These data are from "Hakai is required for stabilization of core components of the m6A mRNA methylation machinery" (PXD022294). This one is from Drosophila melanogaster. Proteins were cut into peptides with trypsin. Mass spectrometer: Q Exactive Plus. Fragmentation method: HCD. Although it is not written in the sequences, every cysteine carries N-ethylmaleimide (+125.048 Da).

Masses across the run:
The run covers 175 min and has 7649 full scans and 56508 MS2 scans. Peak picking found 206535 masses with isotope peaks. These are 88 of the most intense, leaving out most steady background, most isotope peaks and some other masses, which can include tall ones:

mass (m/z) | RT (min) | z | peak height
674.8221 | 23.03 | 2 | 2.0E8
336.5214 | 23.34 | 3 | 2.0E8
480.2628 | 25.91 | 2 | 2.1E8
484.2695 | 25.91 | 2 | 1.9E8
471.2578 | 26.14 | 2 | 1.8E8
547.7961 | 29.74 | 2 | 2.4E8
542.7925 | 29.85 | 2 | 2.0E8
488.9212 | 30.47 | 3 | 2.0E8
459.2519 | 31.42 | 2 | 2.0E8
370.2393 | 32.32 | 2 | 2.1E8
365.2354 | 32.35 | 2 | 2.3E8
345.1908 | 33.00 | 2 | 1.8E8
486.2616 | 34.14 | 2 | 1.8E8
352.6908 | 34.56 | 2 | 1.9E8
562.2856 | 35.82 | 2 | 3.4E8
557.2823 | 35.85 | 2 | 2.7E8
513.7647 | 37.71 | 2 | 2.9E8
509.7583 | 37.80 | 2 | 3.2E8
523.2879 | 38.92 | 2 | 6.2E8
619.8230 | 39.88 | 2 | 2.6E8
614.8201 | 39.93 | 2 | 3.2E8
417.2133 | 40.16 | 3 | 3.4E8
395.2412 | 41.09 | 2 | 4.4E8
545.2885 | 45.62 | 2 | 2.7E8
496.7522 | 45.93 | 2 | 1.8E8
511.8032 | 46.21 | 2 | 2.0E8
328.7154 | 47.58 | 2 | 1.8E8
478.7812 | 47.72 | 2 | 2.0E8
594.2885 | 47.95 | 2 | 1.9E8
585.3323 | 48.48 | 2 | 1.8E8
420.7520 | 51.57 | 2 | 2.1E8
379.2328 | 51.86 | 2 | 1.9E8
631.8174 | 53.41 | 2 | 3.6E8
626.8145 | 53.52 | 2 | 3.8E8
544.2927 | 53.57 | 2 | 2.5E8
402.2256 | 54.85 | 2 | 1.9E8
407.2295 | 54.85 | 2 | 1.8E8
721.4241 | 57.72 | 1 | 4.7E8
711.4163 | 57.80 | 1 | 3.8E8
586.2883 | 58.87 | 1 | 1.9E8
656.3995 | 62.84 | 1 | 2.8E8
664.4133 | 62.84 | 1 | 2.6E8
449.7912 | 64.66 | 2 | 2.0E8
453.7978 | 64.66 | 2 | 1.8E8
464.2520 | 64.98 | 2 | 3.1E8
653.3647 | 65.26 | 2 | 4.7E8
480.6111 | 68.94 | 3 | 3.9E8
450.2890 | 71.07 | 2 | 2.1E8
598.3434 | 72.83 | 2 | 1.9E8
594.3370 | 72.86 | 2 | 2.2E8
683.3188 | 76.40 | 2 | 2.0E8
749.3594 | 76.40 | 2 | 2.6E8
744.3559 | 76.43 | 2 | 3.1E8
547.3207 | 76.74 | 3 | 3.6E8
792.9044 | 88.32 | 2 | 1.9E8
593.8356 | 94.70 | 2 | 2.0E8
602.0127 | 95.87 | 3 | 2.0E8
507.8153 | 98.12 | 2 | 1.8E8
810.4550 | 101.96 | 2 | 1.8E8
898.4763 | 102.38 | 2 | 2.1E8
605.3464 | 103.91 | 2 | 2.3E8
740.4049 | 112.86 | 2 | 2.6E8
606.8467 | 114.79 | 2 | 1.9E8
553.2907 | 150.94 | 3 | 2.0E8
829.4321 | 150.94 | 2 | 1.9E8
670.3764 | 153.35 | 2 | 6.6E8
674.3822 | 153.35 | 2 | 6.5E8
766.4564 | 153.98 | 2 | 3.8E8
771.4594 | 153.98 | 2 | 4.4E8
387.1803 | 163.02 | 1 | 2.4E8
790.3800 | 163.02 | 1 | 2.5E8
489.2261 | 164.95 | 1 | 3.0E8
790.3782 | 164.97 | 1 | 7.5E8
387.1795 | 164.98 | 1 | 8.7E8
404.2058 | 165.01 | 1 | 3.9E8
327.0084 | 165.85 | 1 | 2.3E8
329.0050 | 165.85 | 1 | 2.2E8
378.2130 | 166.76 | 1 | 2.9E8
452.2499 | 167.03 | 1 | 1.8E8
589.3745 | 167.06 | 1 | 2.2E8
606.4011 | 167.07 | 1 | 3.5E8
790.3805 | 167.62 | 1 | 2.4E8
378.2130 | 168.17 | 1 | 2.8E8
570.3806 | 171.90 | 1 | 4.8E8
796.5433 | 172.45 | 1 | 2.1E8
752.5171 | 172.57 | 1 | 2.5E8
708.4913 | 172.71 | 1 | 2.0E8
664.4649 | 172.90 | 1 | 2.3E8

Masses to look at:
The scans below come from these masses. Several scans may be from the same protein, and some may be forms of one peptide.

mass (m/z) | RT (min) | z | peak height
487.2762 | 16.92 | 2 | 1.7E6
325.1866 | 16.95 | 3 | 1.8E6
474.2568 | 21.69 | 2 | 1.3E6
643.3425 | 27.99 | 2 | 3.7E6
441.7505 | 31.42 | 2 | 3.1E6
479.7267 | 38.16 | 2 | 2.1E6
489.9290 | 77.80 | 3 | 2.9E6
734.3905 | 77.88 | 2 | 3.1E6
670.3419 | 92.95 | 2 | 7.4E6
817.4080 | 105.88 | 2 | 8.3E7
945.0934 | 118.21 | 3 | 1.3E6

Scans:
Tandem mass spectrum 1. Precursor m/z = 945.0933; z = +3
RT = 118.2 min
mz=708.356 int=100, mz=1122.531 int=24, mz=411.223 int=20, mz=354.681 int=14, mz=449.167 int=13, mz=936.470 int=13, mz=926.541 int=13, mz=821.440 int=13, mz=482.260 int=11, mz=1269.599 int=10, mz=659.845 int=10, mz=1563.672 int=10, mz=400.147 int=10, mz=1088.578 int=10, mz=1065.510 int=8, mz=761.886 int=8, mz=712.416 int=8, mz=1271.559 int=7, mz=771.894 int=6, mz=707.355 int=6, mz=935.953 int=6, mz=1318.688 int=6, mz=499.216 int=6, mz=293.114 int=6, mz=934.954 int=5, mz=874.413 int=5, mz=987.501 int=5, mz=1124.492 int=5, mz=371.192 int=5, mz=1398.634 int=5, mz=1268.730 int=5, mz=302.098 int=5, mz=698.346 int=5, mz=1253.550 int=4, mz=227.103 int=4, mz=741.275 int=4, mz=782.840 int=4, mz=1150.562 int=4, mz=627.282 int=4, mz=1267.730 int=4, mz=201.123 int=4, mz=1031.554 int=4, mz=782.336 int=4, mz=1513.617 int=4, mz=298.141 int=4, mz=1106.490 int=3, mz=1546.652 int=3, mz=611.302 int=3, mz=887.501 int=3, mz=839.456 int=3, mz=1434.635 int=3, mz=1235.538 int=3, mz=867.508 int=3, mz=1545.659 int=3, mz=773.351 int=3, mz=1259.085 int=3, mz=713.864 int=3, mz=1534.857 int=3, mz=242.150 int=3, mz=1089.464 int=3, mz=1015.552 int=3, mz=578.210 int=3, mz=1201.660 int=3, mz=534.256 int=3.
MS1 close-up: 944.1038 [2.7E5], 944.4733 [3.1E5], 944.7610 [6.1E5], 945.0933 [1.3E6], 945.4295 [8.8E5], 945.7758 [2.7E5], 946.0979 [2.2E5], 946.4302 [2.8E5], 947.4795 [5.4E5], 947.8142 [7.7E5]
Best match: no confident match

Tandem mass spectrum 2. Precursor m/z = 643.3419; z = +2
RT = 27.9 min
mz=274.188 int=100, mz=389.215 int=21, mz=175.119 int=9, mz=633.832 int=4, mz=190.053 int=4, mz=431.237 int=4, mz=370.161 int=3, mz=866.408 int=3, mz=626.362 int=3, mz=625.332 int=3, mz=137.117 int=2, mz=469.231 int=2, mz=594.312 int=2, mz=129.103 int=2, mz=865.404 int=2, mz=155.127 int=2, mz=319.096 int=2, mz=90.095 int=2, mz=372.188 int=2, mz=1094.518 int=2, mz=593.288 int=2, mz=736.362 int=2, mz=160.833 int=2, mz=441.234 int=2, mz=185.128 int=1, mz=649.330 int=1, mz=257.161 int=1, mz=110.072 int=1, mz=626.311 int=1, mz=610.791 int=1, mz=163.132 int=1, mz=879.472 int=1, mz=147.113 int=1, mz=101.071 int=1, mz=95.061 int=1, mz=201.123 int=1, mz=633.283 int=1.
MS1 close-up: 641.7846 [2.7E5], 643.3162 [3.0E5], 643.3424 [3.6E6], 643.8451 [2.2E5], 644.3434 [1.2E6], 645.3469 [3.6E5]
Best match: unknown

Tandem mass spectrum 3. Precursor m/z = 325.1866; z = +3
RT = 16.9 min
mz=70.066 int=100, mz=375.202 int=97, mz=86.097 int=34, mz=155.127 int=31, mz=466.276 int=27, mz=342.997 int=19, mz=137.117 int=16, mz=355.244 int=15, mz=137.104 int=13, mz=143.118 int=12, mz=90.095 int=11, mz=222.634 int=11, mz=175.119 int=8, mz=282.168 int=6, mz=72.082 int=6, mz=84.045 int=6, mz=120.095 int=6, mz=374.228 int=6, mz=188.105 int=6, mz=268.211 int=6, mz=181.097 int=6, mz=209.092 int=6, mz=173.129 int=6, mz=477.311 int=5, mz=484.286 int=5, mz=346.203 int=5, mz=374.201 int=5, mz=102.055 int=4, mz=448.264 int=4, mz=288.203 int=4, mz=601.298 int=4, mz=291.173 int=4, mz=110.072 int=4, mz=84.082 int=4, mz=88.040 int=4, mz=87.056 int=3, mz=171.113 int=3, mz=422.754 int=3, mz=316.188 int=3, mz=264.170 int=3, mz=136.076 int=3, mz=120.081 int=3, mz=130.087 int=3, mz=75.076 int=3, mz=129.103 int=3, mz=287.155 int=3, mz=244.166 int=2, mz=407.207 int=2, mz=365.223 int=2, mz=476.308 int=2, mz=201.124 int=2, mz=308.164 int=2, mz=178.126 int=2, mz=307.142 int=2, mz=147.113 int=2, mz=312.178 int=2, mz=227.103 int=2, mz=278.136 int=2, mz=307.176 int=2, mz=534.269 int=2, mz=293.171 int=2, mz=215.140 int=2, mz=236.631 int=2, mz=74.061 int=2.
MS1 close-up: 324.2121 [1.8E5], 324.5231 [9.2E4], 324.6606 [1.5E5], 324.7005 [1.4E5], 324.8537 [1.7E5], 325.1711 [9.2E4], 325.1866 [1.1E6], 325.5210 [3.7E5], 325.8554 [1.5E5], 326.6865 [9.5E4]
Best match: EPR(+10.01)PESIK(+8.01) - 99%
Peak assignments: imm P (70.066); imm E-H2O (84.045); imm L/I (86.097); a1 (102.055); y1-H2O (137.117); y1 (155.127); internal SI-CO (173.129); y3^2 (178.126); b3-H2O^2 (188.105); internal SI (201.124); b2-H2O (209.092); b2 (227.103); b4-H2O^2 (236.631); internal PR(+10.01) (264.170); y2 (268.211); y5-H2O^2 (282.168); y5^2 (291.173); y3 (355.244); y6^2 (374.228); b3-H2O (375.202); y7^2 (422.754); y4-H2O (466.276); y4 (484.286); b5-H2O (601.298)

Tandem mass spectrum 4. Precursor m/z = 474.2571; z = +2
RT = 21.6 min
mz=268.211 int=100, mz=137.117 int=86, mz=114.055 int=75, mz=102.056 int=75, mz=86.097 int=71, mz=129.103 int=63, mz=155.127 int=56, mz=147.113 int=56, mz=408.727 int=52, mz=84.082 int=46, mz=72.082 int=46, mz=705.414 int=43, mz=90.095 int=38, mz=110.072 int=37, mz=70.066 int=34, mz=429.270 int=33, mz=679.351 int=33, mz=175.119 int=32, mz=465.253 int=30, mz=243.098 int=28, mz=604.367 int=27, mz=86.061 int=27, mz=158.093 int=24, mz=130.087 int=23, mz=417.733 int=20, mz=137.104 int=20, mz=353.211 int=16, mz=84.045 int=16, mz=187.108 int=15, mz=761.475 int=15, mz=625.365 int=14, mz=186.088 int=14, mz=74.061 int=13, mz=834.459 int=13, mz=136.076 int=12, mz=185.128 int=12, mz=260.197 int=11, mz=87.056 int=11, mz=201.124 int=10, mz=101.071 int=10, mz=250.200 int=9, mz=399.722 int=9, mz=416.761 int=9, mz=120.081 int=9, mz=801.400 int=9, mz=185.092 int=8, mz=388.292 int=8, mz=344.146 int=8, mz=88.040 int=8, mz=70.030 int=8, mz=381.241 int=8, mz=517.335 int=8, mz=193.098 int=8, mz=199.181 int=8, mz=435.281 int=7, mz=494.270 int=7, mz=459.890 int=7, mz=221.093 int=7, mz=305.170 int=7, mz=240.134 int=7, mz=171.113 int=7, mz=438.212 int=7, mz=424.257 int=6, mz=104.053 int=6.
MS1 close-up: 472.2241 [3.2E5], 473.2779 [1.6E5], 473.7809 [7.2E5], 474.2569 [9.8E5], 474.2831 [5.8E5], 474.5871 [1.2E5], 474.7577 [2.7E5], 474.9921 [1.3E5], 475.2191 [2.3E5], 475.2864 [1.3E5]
Best match: (+42.01)-AETSEKIK - 99%
Peak assignments: imm T (74.061); imm E-H2O (84.045); imm K-NH3 (84.082); a1 (86.061); imm L/I (86.097); imm E (102.056); b1 (114.055); y1-H2O (129.103); y1-NH3 (130.087); y1 (147.113); b2 (243.098); y2 (260.197); b3 (344.146); y6^2 (353.211); y3 (388.292); y7-H2O^2 (408.727); y7^2 (417.733); p-H2O^2 (465.253); y4 (517.335); y5 (604.367); y6 (705.414); b7 (801.400); y7 (834.459)

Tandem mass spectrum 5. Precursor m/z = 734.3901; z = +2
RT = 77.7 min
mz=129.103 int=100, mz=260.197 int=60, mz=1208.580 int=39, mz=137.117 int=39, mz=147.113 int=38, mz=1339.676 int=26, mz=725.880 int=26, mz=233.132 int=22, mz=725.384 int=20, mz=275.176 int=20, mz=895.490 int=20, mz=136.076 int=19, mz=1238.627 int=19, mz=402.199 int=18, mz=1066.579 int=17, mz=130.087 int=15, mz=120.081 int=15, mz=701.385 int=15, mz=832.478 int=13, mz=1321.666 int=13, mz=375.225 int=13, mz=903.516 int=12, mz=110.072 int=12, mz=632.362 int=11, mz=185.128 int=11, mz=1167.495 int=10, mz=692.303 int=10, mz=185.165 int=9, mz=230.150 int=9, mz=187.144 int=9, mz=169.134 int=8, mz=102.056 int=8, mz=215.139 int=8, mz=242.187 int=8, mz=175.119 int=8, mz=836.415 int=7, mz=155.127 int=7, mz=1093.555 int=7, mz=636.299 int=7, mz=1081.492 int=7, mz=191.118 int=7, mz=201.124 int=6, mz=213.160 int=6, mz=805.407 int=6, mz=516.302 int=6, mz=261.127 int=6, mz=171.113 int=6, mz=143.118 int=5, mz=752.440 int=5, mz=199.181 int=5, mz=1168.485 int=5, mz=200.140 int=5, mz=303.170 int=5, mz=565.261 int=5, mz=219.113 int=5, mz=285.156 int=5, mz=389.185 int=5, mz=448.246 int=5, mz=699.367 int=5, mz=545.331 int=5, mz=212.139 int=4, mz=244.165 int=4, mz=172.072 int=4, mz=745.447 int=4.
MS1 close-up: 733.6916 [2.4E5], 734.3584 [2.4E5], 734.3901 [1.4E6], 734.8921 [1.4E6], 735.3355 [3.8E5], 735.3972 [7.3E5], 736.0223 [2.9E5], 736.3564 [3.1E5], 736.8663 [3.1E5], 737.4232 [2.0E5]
Best match: KTGDYASLSGIDLK - 99%
Peak assignments: y1-H2O (129.103); y1-NH3 (130.087); imm Y (136.076); internal GI-CO (143.118); y1 (147.113); internal GI (171.113); internal SL (201.124); b2-H2O (212.139); b2 (230.150); y2-H2O (242.187); y2 (260.197); y3 (375.225); b4 (402.199); y5 (545.331); b5 (565.261); y6 (632.362); b6 (636.299); p-H2O^2 (725.384); p-NH3^2 (725.880); y7 (745.447); y8 (832.478); b8 (836.415); y9 (903.516); y10 (1066.579); b11 (1093.555); b12 (1208.580); y12 (1238.627); b13 (1321.666); y13 (1339.676)

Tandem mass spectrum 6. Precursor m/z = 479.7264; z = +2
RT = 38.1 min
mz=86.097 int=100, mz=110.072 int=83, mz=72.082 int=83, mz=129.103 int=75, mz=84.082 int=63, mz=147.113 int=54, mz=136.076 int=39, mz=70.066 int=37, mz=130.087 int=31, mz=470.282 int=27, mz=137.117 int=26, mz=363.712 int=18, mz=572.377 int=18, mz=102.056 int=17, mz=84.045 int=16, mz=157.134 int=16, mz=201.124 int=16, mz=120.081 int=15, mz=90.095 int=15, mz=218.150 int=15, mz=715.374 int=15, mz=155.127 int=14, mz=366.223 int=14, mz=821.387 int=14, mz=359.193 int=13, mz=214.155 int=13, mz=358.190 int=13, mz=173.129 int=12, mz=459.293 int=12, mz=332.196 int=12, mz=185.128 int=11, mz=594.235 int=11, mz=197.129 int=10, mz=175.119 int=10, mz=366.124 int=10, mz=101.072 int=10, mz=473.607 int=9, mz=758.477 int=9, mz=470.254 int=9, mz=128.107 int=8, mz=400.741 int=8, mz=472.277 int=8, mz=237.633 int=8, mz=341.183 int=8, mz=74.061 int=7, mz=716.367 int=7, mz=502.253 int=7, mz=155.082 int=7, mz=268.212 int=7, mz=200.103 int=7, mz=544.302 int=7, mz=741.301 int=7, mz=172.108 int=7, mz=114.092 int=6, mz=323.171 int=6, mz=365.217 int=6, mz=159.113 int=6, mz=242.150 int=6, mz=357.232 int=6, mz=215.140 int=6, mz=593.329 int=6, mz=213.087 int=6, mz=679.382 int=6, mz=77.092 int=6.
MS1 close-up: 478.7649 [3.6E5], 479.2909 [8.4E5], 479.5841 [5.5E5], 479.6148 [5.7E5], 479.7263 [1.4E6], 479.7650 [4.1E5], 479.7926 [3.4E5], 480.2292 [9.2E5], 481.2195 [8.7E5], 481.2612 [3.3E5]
Best match: HCVEFAK - 99%
Peak assignments: imm V (72.082); imm E-H2O (84.045); imm K-NH3 (84.082); imm E (102.056); imm H (110.072); imm F (120.081); y1-H2O (129.103); y1-NH3 (130.087); y1 (147.113); y2-NH3 (201.124); y2 (218.150); y3 (365.217); b2 (366.124); y5 (593.329); b4 (594.235); b5 (741.301); y6 (821.387)

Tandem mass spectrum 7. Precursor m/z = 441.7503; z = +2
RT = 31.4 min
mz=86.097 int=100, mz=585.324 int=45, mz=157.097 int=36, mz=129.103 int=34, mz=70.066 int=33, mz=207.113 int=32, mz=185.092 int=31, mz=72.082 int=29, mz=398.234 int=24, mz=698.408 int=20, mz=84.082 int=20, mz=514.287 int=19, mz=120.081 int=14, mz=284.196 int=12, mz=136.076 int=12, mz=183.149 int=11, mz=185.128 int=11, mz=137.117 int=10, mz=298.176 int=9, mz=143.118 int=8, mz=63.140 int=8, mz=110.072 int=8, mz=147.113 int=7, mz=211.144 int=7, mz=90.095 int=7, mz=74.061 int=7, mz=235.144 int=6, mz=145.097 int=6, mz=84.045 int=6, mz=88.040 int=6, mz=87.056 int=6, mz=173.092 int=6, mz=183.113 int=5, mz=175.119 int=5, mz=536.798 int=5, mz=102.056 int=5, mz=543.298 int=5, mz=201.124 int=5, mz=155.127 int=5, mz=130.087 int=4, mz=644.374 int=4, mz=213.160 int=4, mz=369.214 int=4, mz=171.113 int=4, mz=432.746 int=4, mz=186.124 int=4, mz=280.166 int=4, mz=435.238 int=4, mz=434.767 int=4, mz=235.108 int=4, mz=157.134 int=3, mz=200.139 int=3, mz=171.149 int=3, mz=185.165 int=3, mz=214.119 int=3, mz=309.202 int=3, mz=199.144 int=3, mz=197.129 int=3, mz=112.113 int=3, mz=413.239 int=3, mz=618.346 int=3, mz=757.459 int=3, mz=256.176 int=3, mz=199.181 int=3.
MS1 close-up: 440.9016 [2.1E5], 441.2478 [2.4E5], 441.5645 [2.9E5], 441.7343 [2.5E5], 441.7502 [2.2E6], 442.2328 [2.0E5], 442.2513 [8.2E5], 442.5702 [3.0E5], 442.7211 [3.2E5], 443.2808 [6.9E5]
Best match: no confident match

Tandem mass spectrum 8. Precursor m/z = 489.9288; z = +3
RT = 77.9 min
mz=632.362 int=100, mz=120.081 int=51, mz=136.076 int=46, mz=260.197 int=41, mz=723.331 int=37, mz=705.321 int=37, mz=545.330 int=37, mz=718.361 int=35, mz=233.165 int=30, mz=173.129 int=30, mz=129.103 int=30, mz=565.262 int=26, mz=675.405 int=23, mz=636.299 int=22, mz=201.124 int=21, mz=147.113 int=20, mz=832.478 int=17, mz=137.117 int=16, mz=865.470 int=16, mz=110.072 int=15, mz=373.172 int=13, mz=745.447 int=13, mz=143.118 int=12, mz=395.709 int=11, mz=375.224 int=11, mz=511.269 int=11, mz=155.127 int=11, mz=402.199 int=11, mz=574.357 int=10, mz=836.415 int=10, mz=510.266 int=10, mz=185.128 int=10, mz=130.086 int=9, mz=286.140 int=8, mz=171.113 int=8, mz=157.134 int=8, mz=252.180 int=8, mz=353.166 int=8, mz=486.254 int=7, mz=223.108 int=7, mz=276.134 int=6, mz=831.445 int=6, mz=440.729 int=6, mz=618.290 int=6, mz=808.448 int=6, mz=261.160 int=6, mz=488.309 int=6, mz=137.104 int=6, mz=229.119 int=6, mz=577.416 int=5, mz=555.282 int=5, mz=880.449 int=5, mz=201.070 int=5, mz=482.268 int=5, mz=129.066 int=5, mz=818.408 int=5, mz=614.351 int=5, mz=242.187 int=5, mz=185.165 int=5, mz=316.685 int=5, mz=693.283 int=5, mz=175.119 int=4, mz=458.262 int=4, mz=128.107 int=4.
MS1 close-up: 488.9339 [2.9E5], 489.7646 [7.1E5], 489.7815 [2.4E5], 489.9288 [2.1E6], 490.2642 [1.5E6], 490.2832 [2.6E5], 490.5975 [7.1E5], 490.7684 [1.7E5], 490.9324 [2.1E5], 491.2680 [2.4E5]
The same neutral mass as scan 5, in a different charge state and at about the same time. Recurring here: that scan's b8, y1, y2, y3, y5, y6, y7 and y8.
Best match: KTGDYASLSGIDLK - 99%
Peak assignments: y1-H2O (129.103); y1-NH3 (130.086); imm Y (136.076); internal GI-CO (143.118); y1 (147.113); internal GI (171.113); internal SL-CO (173.129); internal SL (201.124); internal ID (229.119); y2-H2O (242.187); y2 (260.197); internal GID (286.140); y6^2 (316.685); b7-H2O^2 (353.166); internal SGID (373.172); y3 (375.224); b4 (402.199); y4 (488.309); y5 (545.330); b5 (565.262); y6-H2O (614.351); b6-H2O (618.290); y6 (632.362); b6 (636.299); b7-H2O (705.321); b7 (723.331); y7 (745.447); b8-H2O (818.408); y8 (832.478); b8 (836.415)

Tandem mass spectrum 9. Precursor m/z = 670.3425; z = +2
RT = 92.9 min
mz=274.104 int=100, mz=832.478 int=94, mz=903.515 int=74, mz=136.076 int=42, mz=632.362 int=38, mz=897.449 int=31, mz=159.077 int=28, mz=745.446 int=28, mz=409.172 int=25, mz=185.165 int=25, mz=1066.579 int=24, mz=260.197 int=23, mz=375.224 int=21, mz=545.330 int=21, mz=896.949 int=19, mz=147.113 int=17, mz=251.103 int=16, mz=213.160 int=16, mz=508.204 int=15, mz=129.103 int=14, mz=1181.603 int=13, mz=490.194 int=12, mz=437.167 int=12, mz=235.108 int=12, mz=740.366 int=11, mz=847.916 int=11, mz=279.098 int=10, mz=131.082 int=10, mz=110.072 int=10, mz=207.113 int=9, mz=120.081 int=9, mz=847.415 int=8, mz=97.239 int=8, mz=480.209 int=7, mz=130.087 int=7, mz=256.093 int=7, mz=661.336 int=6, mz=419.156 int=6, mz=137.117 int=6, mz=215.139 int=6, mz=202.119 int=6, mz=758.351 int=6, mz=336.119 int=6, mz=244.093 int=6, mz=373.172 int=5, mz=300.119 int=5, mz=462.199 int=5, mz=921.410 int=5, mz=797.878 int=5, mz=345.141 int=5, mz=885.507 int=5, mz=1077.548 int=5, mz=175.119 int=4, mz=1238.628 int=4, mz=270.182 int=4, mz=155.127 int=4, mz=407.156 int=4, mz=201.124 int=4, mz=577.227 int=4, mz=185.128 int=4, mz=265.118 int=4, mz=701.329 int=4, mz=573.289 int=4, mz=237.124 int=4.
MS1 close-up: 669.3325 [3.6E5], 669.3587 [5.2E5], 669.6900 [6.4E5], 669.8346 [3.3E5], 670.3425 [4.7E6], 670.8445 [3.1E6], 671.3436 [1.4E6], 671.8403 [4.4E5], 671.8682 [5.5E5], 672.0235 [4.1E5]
Against scan 8, this peptide measures about 128.09 Da lighter. Shared peaks include that scan's y1, y2, y3, y5, y6, y7 and y8. Shifted by that mass: scan 8's b4 to 274.104 (b3 here), b5 to 437.167 (b4 here), b6 to 508.204 (b5 here).
Best match: TGDYASLSGIDLK - 99%
Peak assignments: y1-H2O (129.103); y1-NH3 (130.087); a2 (131.082); imm Y (136.076); y1 (147.113); b2 (159.077); internal SL (201.124); internal YA-CO (207.113); internal YA (235.108); internal DY-CO (251.103); b3-H2O (256.093); y2 (260.197); b3 (274.104); internal DY (279.098); internal GDY (336.119); internal SGID (373.172); y3 (375.224); internal GDYA (407.156); a4 (409.172); b4-H2O (419.156); b4 (437.167); a5 (480.209); b5-H2O (490.194); b5 (508.204); y5 (545.330); b6-H2O (577.227); y6 (632.362); p-H2O^2 (661.336); y7 (745.446); y8 (832.478); y9-H2O (885.507); y9 (903.515); y10 (1066.579); y11 (1181.603); y12 (1238.628)

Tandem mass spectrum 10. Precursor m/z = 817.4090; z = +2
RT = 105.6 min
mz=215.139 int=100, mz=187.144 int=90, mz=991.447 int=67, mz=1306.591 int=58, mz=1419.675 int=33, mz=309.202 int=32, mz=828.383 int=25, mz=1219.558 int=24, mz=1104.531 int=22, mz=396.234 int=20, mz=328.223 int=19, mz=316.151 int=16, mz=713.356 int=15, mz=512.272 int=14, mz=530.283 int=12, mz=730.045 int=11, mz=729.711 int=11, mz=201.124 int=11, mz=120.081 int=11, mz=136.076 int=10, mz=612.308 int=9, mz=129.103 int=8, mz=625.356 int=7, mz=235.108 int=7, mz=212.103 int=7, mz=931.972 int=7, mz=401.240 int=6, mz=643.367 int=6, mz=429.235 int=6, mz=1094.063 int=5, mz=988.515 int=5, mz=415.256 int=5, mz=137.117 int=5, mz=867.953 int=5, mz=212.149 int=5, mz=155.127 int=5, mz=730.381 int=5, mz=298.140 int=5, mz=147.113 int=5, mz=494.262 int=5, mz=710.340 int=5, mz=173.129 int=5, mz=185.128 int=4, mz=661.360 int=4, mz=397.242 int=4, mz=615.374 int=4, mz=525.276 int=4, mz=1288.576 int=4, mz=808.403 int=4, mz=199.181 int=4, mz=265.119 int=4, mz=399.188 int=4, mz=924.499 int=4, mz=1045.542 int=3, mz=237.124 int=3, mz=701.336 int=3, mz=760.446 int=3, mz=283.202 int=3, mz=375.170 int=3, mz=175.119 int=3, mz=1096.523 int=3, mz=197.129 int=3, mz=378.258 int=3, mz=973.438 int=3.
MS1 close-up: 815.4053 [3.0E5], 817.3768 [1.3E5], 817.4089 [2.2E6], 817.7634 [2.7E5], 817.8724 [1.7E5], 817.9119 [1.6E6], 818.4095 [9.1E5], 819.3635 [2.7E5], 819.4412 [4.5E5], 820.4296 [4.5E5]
Best match: unassigned

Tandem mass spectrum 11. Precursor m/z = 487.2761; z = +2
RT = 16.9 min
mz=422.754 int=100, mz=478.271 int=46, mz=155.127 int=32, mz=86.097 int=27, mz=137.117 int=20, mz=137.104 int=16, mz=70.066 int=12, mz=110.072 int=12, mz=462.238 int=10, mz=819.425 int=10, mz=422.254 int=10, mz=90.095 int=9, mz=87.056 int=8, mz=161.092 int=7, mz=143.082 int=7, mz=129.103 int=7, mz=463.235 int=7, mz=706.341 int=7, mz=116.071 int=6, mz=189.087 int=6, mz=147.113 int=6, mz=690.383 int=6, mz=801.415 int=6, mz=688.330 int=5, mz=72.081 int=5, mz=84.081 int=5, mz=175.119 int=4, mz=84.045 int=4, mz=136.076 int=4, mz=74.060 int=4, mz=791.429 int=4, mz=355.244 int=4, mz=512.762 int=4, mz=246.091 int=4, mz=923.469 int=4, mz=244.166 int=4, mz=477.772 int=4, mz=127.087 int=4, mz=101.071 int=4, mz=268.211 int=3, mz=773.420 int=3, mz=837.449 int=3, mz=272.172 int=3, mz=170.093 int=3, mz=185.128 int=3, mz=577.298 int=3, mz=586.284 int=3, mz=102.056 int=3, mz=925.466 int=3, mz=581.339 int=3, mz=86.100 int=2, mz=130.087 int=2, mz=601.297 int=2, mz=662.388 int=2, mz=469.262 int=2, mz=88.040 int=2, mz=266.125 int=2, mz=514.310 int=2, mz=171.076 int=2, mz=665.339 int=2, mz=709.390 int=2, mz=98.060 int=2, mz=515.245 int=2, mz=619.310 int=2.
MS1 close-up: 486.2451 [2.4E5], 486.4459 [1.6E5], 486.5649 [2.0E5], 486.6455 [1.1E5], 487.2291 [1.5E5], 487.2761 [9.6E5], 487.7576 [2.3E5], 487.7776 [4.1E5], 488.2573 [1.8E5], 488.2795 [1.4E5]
The same neutral mass as scan 3, in a different charge state and at about the same time. Recurring here: scan 3's y1, y2, y3 and y7^2.
Best match: EPR(+10.01)PESIK(+8.01) - 99%
Peak assignments: imm P (70.066); imm E-H2O (84.045); imm L/I (86.097); a1 (102.056); y1-H2O (137.117); y1 (155.127); y2 (268.211); y3 (355.244); y7^2 (422.754); p-H2O^2 (478.271); internal PR(+10.01)PES (577.298); y5 (581.339); b5-H2O (601.297); b5 (619.310); b6-H2O (688.330); internal PR(+10.01)PESI (690.383); b6 (706.341); a7 (791.429); b7-H2O (801.415); b7 (819.425)

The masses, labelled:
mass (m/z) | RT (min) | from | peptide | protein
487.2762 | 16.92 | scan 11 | EPR(+10.01)PESIK(+8.01) | RNA-binding protein NOB1 (Q9W2Y4)
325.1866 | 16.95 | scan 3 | EPR(+10.01)PESIK(+8.01) | RNA-binding protein NOB1 (Q9W2Y4)
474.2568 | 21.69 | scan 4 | (+42.01)-AETSEKIK | RNA-binding protein NOB1 (Q9W2Y4)
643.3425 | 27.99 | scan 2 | unlabelled | -
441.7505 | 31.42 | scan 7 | unlabelled | -
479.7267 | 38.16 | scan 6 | HCVEFAK | RNA-binding protein NOB1 (Q9W2Y4)
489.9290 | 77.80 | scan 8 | KTGDYASLSGIDLK | RNA-binding protein NOB1 (Q9W2Y4)
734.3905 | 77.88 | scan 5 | KTGDYASLSGIDLK | RNA-binding protein NOB1 (Q9W2Y4)
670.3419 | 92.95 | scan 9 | TGDYASLSGIDLK | RNA-binding protein NOB1 (Q9W2Y4)
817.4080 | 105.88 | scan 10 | unlabelled | -
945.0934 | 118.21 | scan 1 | unlabelled | -

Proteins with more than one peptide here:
- Scans 3, 4, 5, 6, 8, 9 and 11: 5 peptides of RNA-binding protein NOB1 (Dmel\CG2972, Q9W2Y4). These scans cover residues 2-9 and 61-89 of its 472 residues.